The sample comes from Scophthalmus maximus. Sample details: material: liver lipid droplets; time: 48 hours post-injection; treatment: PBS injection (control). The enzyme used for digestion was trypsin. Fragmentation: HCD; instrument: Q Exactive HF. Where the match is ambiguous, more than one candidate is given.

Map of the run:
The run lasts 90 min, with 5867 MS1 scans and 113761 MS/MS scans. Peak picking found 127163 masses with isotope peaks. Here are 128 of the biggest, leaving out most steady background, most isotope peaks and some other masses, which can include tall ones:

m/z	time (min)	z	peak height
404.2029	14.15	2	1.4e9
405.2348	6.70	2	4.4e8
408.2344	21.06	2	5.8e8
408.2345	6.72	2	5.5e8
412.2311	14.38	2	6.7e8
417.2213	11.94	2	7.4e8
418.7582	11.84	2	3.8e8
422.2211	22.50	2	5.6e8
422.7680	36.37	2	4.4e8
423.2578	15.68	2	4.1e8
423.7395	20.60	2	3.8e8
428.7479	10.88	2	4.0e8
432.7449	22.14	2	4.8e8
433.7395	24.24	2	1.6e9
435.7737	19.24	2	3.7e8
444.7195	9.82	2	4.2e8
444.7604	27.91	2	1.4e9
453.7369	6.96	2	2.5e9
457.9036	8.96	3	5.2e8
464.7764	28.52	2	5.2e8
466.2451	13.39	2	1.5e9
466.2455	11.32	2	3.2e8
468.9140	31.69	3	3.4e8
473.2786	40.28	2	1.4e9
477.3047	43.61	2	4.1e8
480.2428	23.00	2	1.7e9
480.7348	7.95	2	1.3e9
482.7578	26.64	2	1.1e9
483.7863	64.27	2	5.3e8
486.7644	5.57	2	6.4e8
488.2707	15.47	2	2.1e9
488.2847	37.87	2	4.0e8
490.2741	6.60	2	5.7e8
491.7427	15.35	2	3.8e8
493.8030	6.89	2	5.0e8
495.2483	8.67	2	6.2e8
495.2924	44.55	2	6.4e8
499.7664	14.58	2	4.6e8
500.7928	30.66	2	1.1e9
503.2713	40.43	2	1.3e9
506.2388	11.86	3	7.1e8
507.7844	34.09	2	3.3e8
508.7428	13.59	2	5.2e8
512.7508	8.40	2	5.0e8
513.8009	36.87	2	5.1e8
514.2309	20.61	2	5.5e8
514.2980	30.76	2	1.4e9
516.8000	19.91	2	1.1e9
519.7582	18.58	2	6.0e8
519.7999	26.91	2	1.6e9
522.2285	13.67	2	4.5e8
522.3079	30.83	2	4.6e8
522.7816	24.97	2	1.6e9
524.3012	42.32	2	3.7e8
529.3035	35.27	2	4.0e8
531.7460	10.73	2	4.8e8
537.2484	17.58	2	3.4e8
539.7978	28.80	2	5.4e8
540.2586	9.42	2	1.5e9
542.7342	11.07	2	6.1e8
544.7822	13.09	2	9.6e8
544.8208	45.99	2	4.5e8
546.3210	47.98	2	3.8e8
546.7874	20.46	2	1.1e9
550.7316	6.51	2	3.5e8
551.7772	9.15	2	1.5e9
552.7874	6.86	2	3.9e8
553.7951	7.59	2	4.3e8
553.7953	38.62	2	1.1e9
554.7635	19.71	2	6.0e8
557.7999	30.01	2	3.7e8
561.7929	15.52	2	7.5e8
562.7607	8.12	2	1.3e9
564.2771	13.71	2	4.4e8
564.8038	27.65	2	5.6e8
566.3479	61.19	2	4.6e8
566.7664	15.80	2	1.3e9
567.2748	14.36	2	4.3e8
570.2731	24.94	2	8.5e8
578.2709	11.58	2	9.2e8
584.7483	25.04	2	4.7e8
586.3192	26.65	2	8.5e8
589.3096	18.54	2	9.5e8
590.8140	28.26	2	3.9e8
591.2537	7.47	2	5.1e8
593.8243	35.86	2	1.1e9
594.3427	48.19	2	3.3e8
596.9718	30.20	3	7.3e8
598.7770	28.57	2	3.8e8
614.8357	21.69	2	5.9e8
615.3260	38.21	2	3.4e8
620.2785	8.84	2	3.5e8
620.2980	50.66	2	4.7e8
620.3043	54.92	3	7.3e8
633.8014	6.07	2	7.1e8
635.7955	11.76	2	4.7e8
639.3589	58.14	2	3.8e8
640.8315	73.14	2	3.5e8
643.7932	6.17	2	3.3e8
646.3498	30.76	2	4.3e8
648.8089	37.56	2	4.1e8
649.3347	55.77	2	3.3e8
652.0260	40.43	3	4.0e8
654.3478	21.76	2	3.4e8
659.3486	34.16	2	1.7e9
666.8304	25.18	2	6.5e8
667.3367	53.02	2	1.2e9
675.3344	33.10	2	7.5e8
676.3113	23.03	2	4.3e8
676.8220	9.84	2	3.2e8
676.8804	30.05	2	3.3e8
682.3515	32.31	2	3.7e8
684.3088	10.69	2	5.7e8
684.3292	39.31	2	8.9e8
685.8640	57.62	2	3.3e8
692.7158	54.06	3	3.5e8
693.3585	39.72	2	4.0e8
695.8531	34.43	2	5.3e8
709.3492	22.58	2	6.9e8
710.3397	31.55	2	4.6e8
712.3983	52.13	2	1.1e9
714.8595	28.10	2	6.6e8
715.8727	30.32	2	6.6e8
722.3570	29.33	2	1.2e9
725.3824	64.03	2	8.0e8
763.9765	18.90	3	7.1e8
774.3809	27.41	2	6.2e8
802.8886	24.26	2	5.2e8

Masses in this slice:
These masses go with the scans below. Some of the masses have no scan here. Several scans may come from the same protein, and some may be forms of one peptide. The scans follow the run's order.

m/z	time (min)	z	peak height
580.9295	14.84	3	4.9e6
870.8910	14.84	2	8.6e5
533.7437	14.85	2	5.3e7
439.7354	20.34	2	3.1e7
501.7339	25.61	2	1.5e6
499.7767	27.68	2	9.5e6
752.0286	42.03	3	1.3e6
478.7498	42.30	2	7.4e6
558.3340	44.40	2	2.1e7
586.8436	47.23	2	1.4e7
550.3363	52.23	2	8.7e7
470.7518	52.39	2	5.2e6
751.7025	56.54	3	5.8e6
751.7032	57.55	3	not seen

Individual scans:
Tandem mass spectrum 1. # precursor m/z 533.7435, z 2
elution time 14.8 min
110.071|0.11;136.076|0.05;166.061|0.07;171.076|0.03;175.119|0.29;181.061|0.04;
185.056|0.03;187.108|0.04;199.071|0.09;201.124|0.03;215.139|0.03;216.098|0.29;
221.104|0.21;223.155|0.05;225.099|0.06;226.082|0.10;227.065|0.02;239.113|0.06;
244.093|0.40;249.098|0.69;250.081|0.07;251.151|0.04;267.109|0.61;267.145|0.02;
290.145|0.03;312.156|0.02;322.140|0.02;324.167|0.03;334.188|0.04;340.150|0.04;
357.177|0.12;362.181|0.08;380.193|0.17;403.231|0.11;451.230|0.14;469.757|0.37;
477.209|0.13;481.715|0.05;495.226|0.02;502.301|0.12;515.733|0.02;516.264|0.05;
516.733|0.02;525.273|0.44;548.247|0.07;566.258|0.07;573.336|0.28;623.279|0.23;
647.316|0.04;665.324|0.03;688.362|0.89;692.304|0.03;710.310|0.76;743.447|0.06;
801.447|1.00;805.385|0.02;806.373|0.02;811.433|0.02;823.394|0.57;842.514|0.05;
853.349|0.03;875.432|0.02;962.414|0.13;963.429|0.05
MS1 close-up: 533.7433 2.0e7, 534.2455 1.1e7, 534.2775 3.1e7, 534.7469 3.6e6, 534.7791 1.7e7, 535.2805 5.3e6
Plausible peptides: {"NELSGDFER": "almost certain, 99%"}
Fragment ions:
175.119	y1
451.230	y3
566.258	y4
623.279	y5
710.310	y6
823.394	y7
244.093	b2
357.177	b3
548.247	y4-H2O
692.304	y6-H2O
805.385	y7-H2O
806.373	y7-NH3
226.082	b2-H2O
227.065	b2-NH3
340.150	b3-NH3
216.098	a2
Looks chimeric with: EHIDAVLDR/2 at m/z 534.28, with b2 267.109, y2 290.145, b3 380.193, y3 403.231, y4 502.301, y5 573.336, b6 665.324, y6 688.362, y7 801.447

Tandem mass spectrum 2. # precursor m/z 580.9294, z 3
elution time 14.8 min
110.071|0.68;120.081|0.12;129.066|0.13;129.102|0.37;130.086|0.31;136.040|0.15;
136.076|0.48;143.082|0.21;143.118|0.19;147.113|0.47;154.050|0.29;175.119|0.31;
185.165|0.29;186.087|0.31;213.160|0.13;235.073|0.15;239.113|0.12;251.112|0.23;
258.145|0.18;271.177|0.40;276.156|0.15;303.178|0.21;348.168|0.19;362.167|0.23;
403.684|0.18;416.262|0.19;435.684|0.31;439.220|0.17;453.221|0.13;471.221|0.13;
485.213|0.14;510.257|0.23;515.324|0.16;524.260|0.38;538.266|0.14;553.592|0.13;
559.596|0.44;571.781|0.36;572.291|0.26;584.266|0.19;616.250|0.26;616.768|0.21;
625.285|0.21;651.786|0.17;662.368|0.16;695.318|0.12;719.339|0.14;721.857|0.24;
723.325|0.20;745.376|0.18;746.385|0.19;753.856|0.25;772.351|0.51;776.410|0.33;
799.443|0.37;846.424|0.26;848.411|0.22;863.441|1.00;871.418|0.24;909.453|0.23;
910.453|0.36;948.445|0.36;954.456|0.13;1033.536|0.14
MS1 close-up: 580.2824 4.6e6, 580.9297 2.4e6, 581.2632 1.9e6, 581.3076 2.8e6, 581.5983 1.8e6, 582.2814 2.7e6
Plausible peptides: {"SM(ox)THLHM(ox)VFDAYEK": "almost certain, 99%"}
Fragment ions:
147.113	y1
276.156	y2
439.220	y3
510.257	y4
625.285	y5
772.351	y6
871.418	y7
753.856	y12++
235.073	b2
723.325	b6
362.167	b6++
435.684	b7++
485.213	b8++
651.786	b11++
129.102	y1-H2O
130.086	y1-NH3
258.145	y2-H2O
954.456	y8-CH4SO
721.857	y12-CH4SO++
559.596	parent-CH4SO+++
110.071	immonium H
120.081	immonium F
136.076	immonium Y
Looks chimeric with: GAGLSNM(ox)VIQR/2 at m/z 581.31, with b2 129.066, y1 175.119, b3 186.087, y2 303.178, y3 416.262, y5 662.368, y6 776.410, y7 863.441

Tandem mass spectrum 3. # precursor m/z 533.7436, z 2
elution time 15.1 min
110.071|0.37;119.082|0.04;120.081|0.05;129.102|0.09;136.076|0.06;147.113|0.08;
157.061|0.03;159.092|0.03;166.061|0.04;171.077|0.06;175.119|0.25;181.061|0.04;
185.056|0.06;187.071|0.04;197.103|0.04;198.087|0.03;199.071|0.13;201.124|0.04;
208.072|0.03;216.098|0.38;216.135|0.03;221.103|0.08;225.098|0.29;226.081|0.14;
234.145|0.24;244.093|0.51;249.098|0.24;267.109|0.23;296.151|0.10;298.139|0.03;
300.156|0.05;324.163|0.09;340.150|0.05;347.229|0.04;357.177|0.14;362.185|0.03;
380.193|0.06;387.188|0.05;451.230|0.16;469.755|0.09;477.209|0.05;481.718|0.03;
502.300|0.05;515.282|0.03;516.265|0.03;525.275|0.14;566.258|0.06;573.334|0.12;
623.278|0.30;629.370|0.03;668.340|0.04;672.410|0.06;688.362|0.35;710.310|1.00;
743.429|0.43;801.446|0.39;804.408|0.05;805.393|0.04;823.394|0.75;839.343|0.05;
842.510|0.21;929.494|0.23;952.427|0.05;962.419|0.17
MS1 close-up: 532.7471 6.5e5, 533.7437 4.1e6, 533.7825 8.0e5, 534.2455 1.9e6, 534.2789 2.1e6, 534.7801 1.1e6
Same precursor as scan 1 and at about the same time. Recurring here: scan 1's b2, b3, y1, y3, y4, y5, y6 and y7.
Plausible peptides: {"NELSGDFER": "almost certain, 99%"}
Fragment ions:
175.119	y1
451.230	y3
566.258	y4
623.278	y5
710.310	y6
823.394	y7
244.093	b2
357.177	b3
226.081	b2-H2O
340.150	b3-NH3
216.098	a2
201.124	int(LS)
387.188	int(ELSG)
120.081	immonium F
Looks chimeric with: EHIDAVLDR/2 at m/z 534.28, with b2 267.109, b3 380.193, y4 502.300, y5 573.334, y6 688.362, y7 801.446

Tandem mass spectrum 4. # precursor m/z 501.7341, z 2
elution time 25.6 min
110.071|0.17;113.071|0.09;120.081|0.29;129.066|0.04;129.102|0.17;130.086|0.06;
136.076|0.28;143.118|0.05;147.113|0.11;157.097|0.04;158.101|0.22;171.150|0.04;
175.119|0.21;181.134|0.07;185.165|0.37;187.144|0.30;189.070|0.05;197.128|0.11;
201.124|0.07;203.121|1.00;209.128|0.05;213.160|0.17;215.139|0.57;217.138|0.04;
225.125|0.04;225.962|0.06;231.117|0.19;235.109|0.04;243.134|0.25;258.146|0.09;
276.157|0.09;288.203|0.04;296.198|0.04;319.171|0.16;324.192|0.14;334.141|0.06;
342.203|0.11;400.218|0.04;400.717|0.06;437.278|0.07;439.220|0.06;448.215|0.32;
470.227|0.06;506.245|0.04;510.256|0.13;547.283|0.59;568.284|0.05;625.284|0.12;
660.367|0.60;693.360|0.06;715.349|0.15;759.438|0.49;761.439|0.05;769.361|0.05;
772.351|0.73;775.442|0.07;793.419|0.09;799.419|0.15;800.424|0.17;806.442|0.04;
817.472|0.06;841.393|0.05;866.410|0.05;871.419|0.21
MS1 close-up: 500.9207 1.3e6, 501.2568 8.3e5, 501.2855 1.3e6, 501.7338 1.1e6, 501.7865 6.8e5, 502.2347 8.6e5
Against scan 2, this peptide measures about 738.31 Da lighter. Recurring here: scan 2's y1, y2, y3, y4, y5, y6 and y7.
Plausible peptides: {"MVFDAYEK": "almost certain, 99%"}
Fragment ions:
147.113	y1
276.157	y2
439.220	y3
510.256	y4
625.284	y5
772.351	y6
871.419	y7
231.117	b2
129.102	y1-H2O
130.086	y1-NH3
258.146	y2-H2O
203.121	a2
334.141	int(FDA)
120.081	immonium F
136.076	immonium Y

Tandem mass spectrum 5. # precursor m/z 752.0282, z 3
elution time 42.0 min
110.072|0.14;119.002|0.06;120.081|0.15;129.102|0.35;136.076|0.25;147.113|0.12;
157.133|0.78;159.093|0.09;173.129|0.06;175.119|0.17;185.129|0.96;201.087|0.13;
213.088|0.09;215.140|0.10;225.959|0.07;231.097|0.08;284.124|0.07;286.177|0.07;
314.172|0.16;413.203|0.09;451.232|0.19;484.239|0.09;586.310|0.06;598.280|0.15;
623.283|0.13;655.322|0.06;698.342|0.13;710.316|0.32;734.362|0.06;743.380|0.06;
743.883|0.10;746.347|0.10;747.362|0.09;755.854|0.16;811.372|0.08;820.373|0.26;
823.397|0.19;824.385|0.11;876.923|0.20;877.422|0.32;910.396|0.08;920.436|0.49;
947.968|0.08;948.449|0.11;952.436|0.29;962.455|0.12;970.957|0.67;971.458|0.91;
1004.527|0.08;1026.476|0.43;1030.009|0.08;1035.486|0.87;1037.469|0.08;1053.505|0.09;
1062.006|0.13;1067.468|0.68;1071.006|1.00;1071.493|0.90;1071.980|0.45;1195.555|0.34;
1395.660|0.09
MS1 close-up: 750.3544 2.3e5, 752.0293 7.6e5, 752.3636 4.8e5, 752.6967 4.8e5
Compared with scan 3, the neutral mass is about 1187.59 Da heavier. Shared peaks include scan 3's y1, y3, y5, y6 and y7.
Plausible peptides: {"IAETSIEDSIKN(deam)ELSGDFER": "almost certain, 99%"}
Fragment ions:
175.119	y1
451.232	y3
623.283	y5
710.316	y6
823.397	y7
952.436	y8
1067.468	y9
1195.555	y10
598.280	y10++
1395.660	y12
698.342	y12++
755.854	y13++
820.373	y14++
876.923	y15++
920.436	y16++
970.957	y17++
1035.486	y18++
1071.006	y19++
185.129	b2
314.172	b3
811.372	y14-H2O++
962.455	y17-NH3++
1026.476	y18-H2O++
1062.006	y19-H2O++
484.239	b5-H2O
157.133	a2
286.177	a3
746.347	parent-NH3+++
201.087	int(AE)
213.088	int(ET-H2O)
231.097	int(ET)
120.081	immonium F
877.422	y15++ isotope
971.458	y17++ isotope

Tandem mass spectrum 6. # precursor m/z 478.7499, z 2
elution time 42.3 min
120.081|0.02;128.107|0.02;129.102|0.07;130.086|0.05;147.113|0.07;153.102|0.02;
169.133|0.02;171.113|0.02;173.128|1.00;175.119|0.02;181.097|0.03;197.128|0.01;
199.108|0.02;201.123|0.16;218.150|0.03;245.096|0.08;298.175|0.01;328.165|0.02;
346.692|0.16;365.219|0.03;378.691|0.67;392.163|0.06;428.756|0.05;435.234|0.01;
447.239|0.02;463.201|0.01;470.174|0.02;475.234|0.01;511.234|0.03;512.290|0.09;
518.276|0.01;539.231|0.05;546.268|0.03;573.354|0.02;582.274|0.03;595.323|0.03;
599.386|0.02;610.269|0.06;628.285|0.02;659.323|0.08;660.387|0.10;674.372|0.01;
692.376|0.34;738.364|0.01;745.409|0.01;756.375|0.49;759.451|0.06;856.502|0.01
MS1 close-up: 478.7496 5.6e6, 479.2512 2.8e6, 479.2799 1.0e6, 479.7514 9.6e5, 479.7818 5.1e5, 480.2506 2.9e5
Plausible peptides: {"SLPM(ox)FFAK": "almost certain, 99%"}
Fragment ions:
147.113	y1
218.150	y2
365.219	y3
512.290	y4
659.323	y5
756.375	y6
378.691	y6++
435.234	y7++
201.123	b2
298.175	b3
129.102	y1-H2O
130.086	y1-NH3
595.323	y5-CH4SO
692.376	y6-CH4SO
346.692	y6-CH4SO++
173.128	a2
245.096	int(PM(ox))
392.163	int(PM(ox)F)
539.231	int(PM(ox)FF)
610.269	int(PM(ox)FFA)
120.081	immonium F
Looks chimeric with: TPVSWLVR/2 at m/z 479.28, with y1 175.119, b2 199.108, y4 573.354, y5 660.387, y6 759.451, y7 856.502

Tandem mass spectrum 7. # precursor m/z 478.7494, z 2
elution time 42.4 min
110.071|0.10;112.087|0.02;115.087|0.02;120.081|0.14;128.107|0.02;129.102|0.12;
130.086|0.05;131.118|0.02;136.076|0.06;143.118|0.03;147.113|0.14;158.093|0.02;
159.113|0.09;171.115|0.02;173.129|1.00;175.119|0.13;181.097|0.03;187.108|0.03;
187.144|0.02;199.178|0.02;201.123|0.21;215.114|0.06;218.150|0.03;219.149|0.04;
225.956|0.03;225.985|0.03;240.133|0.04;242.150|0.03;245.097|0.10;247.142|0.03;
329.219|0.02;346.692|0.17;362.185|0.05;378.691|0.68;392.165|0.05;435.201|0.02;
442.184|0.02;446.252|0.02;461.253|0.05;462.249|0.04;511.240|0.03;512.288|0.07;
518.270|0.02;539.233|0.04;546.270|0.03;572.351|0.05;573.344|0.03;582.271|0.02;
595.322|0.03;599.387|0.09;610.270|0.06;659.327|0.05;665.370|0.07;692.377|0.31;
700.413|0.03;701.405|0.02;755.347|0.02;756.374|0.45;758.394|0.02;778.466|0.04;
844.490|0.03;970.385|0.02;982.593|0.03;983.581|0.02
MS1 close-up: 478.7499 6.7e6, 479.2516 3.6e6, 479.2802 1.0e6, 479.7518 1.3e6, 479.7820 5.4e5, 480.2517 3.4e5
Same precursor as scan 6 and at about the same time. Shared peaks include that scan's b2, y1, y2, y4, y5, y6 and y6++.
Plausible peptides: {"SLPM(ox)FFAK": "almost certain, 98%"}
Fragment ions:
147.113	y1
218.150	y2
512.288	y4
659.327	y5
756.374	y6
378.691	y6++
201.123	b2
129.102	y1-H2O
130.086	y1-NH3
595.322	y5-CH4SO
692.377	y6-CH4SO
346.692	y6-CH4SO++
173.129	a2
245.097	int(PM(ox))
392.165	int(PM(ox)F)
539.233	int(PM(ox)FF)
610.270	int(PM(ox)FFA)
120.081	immonium F

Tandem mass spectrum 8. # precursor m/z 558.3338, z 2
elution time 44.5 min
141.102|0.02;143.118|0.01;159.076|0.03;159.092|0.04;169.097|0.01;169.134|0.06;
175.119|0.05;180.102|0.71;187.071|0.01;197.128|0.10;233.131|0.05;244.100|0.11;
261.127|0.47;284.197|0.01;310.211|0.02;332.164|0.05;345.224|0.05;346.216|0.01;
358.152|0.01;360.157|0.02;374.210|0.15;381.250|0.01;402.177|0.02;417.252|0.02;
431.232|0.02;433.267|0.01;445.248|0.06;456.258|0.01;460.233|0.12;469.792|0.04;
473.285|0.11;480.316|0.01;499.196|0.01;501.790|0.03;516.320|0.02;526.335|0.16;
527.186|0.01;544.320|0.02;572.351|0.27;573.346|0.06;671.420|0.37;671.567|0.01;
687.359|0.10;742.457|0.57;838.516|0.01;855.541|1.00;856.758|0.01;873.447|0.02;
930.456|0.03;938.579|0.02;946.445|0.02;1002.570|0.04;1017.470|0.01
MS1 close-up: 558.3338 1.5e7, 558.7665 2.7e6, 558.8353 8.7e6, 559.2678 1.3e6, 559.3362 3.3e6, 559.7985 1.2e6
Plausible peptides: {"LM(ox)LAVVQGIR": "almost certain, 99%"}
Fragment ions:
175.119	y1
345.224	y3
473.285	y4
572.351	y5
671.420	y6
742.457	y7
855.541	y8
1002.570	y9
501.790	y9++
261.127	b2
374.210	b3
445.248	b4
544.320	b5
456.258	y4-NH3
838.516	y8-NH3
938.579	y9-CH4SO
469.792	y9-CH4SO++
197.128	b2-CH4SO
310.211	b3-CH4SO
381.250	b4-CH4SO
480.316	b5-CH4SO
233.131	a2
346.216	a3
417.252	a4
516.320	a5
526.335	parent-CH4SO++
284.197	int(LAV)
332.164	int(M(ox)LA)
431.232	int(M(ox)LAV)

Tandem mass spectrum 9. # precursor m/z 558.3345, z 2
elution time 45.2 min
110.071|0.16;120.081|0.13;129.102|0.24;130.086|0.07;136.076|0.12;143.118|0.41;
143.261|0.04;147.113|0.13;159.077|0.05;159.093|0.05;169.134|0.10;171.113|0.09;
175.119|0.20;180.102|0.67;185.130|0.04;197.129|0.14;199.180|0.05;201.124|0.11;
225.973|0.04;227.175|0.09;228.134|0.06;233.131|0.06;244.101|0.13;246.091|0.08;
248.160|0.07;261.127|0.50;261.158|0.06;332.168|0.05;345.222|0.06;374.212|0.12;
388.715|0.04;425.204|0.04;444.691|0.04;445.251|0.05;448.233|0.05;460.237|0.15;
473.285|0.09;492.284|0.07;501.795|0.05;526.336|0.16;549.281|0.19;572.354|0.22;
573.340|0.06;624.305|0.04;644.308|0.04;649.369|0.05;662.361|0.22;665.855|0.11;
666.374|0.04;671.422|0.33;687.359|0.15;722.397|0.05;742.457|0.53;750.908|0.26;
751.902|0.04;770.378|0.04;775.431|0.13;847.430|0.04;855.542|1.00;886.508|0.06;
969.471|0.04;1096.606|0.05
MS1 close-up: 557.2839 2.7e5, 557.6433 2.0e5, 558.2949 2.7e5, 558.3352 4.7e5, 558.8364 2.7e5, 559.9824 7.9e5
Same precursor as scan 8. The peaks in common include that scan's y1, y3, y4, y5, y6, y7, y8 and y9++.
Plausible peptides: {"LM(ox)LAVVQGIR": "almost certain, 99%"}
Fragment ions:
175.119	y1
345.222	y3
473.285	y4
572.354	y5
671.422	y6
742.457	y7
855.542	y8
501.795	y9++
261.127	b2
374.212	b3
445.251	b4
197.129	b2-CH4SO
233.131	a2
526.336	parent-CH4SO++

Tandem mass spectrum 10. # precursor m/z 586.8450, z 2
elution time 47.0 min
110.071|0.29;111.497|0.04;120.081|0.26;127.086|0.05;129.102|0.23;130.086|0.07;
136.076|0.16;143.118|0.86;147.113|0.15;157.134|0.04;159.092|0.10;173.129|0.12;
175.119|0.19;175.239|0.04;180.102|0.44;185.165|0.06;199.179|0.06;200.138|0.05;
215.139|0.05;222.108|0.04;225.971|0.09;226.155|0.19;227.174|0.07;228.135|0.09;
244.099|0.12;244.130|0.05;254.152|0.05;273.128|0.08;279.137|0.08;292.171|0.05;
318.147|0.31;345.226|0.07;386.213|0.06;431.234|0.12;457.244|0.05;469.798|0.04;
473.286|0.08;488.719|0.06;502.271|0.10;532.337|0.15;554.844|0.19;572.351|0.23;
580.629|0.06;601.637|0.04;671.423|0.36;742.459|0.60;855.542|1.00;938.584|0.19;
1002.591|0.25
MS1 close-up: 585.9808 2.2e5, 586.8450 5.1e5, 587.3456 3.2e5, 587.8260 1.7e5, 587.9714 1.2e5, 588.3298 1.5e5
Relative to scan 9, this peptide measures about 57.02 Da heavier. The peaks in common include scan 9's y1, y3, y4, y5, y6, y7 and y8. Shifted by that mass: scan 9's b2 to 318.147, b3 to 431.234, b4 to 502.271.
Plausible peptides: {"(cam)-LM(ox)LAVVQGIR": "highly likely, 85%"}
Fragment ions:
175.119	y1
345.226	y3
473.286	y4
572.351	y5
671.423	y6
742.459	y7
855.542	y8
1002.591	y9
318.147	b2
431.234	b3
502.271	b4
938.584	y9-CH4SO
254.152	b2-CH4SO
143.118	a1
554.844	parent-CH4SO++
200.138	int(VQ-CO)
228.135	int(VQ)

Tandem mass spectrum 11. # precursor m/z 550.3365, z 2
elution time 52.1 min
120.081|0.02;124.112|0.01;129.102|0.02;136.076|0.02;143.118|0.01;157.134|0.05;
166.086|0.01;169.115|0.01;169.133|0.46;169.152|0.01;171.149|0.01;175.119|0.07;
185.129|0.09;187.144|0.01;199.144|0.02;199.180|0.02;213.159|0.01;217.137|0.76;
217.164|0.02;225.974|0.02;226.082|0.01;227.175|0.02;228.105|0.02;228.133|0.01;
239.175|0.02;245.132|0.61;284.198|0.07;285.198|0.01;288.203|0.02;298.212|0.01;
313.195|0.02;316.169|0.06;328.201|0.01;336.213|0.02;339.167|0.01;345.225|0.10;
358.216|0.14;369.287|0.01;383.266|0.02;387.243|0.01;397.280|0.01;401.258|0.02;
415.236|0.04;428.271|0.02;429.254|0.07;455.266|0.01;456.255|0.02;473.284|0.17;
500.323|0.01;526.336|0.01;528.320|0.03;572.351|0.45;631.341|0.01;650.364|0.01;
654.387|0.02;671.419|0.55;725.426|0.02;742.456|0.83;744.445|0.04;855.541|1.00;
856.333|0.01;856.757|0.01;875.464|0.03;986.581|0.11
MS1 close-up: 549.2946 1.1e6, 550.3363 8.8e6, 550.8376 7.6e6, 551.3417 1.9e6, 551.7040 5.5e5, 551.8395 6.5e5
Compared with scan 8, the neutral mass is about 15.99 Da lighter. Shared peaks include scan 8's y1, y3, y4, y5, y6, y7 and y8. Shifted by that mass: scan 8's b2 to 245.132, b3 to 358.216, b4 to 429.254, b5 to 528.320, y9 to 986.581.
Plausible peptides: {"LMLAVVQGIR": "almost certain, 99%"}
Fragment ions:
175.119	y1
288.203	y2
345.225	y3
473.284	y4
572.351	y5
671.419	y6
336.213	y6++
742.456	y7
855.541	y8
428.271	y8++
986.581	y9
245.132	b2
358.216	b3
429.254	b4
528.320	b5
328.201	y3-NH3
456.255	y4-NH3
654.387	y6-NH3
725.426	y7-NH3
217.137	a2
401.258	a4
500.323	a5
157.134	int(LA-CO)
171.149	int(VV-CO)
185.129	int(LA)
199.144	int(VV)
228.133	int(VQ)
284.198	int(LAV)
316.169	int(MLA)
383.266	int(LAVV)
415.236	int(MLAV)

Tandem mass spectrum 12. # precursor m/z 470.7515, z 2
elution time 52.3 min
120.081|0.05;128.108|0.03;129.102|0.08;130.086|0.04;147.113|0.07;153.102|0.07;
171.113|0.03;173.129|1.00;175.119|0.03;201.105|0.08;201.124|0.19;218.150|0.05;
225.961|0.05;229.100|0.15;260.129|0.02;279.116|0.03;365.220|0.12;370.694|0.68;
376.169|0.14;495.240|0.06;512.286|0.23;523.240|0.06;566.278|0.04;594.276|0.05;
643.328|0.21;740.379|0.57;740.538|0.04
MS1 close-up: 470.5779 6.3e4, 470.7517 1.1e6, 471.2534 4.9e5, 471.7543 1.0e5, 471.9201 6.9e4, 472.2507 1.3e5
Relative to scan 7, this peptide measures about 16.00 Da lighter. Shared peaks include scan 7's b2, y1, y2 and y4. Moved by the same mass, divided by the ion's charge: that scan's y5 to 643.328, y6 to 740.379, y6++ to 370.694.
Plausible peptides: {"SLPMFFAK": "almost certain, 99%"}
Fragment ions:
147.113	y1
218.150	y2
365.220	y3
512.286	y4
643.328	y5
740.379	y6
370.694	y6++
201.124	b2
129.102	y1-H2O
130.086	y1-NH3
173.129	a2
201.105	int(PM-CO)
229.100	int(PM)
279.116	int(MF)
376.169	int(PMF)
523.240	int(PMFF)
594.276	int(PMFFA)
120.081	immonium F

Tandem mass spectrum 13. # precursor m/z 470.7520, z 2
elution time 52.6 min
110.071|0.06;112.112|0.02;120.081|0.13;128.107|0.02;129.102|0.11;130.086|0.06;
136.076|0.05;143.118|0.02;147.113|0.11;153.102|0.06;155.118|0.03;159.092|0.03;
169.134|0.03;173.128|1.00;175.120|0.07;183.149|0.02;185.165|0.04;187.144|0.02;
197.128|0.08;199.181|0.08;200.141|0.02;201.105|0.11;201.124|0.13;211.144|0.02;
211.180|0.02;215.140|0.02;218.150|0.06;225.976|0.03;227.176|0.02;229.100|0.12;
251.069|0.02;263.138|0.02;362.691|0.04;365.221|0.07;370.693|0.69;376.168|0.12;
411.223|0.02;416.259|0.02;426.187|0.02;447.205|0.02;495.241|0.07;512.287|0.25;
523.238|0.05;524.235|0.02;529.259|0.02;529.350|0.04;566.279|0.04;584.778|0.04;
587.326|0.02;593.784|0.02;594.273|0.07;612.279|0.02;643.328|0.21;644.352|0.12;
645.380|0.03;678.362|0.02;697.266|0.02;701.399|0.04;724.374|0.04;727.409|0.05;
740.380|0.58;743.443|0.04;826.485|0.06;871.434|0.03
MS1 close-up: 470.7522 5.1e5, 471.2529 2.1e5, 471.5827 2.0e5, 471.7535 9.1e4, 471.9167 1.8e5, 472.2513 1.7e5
Same precursor as scan 12 and at about the same time. Recurring here: that scan's b2, y1, y2, y3, y4, y5, y6 and y6++.
Plausible peptides: {"SLPMFFAK": "almost certain, 99%"}
Fragment ions:
147.113	y1
218.150	y2
365.221	y3
512.287	y4
643.328	y5
740.380	y6
370.693	y6++
201.124	b2
129.102	y1-H2O
130.086	y1-NH3
200.141	y2-H2O
173.128	a2
183.149	int(LP-CO)
201.105	int(PM-CO)
211.144	int(LP)
229.100	int(PM)
376.168	int(PMF)
426.187	int(MFF)
523.238	int(PMFF)
594.273	int(PMFFA)
120.081	immonium F

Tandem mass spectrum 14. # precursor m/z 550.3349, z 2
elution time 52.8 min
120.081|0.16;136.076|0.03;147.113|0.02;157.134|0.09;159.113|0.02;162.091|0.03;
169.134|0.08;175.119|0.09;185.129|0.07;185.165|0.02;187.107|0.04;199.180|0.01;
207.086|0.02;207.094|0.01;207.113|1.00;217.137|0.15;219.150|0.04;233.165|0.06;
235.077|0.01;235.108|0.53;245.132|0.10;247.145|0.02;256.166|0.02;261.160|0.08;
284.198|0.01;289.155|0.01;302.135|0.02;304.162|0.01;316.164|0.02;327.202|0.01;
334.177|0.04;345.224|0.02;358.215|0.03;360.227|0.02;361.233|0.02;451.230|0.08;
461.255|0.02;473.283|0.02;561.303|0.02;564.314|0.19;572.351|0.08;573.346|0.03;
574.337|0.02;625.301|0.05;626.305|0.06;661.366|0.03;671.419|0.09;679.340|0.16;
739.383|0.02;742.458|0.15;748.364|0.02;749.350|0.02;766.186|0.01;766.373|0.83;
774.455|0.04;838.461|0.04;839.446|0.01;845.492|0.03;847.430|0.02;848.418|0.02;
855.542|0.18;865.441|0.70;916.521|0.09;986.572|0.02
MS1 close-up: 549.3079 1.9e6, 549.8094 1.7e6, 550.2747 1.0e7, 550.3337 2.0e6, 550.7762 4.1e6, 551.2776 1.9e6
The same precursor as scan 11. Recurring here: that scan's y1, y3, y4, y5, y6, y7, y8 and y9.
Plausible peptides: {"LMLAVVQGIR": "almost certain, 99%"}
Fragment ions:
175.119	y1
345.224	y3
473.283	y4
572.351	y5
671.419	y6
742.458	y7
855.542	y8
986.572	y9
245.132	b2
358.215	b3
217.137	a2

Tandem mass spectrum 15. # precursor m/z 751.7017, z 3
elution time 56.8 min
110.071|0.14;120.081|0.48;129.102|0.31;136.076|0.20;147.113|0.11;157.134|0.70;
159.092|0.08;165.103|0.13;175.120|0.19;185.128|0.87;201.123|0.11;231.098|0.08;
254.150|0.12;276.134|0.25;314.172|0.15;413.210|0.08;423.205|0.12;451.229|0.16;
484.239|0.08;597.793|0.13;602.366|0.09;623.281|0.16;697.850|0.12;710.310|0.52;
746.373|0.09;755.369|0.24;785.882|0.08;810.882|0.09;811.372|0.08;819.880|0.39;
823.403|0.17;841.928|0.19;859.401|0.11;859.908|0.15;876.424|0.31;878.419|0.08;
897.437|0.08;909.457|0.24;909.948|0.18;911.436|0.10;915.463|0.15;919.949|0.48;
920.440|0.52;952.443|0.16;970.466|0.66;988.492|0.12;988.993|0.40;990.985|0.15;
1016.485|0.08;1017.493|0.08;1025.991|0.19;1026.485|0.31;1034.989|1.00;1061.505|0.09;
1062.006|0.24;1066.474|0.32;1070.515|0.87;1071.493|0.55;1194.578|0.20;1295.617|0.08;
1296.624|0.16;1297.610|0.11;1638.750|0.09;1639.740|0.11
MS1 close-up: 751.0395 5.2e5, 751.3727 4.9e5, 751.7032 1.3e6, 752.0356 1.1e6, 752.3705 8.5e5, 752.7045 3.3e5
Compared with scan 5, the neutral mass is about 0.98 Da lighter. Shared peaks include scan 5's b2, b3, y1, y3, y5, y6, y7 and y8. Moved by the same mass, divided by the ion's charge: scan 5's y9 to 1066.474, y10 to 1194.578, y10++ to 597.793, y12++ to 697.850, y13++ to 755.369.
Plausible peptides: {"IAETSIEDSIKNELSGDFER": "almost certain, 99%"}
Fragment ions:
175.120	y1
451.229	y3
623.281	y5
710.310	y6
823.403	y7
952.443	y8
1066.474	y9
1194.578	y10
597.793	y10++
697.850	y12++
755.369	y13++
1638.750	y14
819.880	y14++
876.424	y15++
919.949	y16++
970.466	y17++
1034.989	y18++
1070.515	y19++
185.128	b2
314.172	b3
859.401	b8
810.882	y14-H2O++
811.372	y14-NH3++
911.436	y16-NH3++
1025.991	y18-H2O++
1026.485	y18-NH3++
1061.505	y19-H2O++
1062.006	y19-NH3++
484.239	b5-H2O
157.134	a2
201.123	int(SI)
231.098	int(ET)
120.081	immonium F
1639.740	y14 isotope

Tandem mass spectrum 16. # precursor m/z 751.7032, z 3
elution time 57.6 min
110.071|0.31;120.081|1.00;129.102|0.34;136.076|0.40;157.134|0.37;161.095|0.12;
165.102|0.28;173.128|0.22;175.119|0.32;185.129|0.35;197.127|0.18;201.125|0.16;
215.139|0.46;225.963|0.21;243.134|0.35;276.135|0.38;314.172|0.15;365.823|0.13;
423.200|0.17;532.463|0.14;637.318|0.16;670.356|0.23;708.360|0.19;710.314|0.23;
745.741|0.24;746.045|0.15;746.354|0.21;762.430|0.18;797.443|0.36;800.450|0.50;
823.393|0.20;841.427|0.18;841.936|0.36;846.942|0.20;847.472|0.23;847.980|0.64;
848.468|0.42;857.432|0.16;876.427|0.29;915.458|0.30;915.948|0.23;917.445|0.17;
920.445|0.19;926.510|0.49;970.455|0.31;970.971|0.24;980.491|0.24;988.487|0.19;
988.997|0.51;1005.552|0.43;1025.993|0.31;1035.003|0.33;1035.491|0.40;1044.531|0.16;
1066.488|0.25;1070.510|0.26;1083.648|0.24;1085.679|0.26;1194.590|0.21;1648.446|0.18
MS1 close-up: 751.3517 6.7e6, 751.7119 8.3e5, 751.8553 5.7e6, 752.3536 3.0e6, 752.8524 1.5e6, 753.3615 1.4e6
The same precursor as scan 15. Shared peaks include scan 15's y6, y7, y9, y10, y15++, y17++, y18++ and y19++.
Plausible peptides: {"IAETSIEDSIKNELSGDFER": "highly likely, 90%"}
Fragment ions:
175.119	y1
710.314	y6
823.393	y7
1066.488	y9
1194.590	y10
876.427	y15++
970.455	y17++
1035.003	y18++
1070.510	y19++
185.129	b2
314.172	b3
746.354	y13-H2O++
1025.993	y18-H2O++
157.134	a2
120.081	immonium F

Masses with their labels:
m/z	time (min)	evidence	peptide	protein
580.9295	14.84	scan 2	SM(ox)THLHM(ox)VFDAYEK	Annexin (A0A2U9C6W4)
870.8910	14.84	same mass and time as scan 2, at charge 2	SM(ox)THLHM(ox)VFDAYEK	Annexin (A0A2U9C6W4)
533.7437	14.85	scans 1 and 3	NELSGDFER	Annexin (A0A2U9C6W4)
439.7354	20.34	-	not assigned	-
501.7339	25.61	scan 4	MVFDAYEK	Annexin (A0A2U9C6W4)
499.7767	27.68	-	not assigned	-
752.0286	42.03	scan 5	IAETSIEDSIKN(deam)ELSGDFER	Annexin (A0A2U9C6W4)
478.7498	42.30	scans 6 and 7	SLPM(ox)FFAK	Annexin (A0A2U9C6W4)
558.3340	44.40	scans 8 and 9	LM(ox)LAVVQGIR	Annexin (A0A2U9C6W4)
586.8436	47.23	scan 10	(cam)-LM(ox)LAVVQGIR	Annexin (A0A2U9C6W4)
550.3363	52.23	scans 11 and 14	LMLAVVQGIR	Annexin (A0A2U9C6W4)
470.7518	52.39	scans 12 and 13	SLPMFFAK	Annexin (A0A2U9C6W4)
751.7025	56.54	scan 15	IAETSIEDSIKNELSGDFER	Annexin (A0A2U9C6W4)
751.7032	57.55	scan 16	IAETSIEDSIKNELSGDFER	Annexin (A0A2U9C6W4)

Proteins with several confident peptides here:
- Scans 1, 2, 3, 4, 5, 6, 7, 8, 9, 10, 11, 12, 13, 14, 15 and 16: 6 peptides of Annexin (SMAX5B_019011, A0A2U9C6W4). These scans cover residues 200-251 of its 660 residues.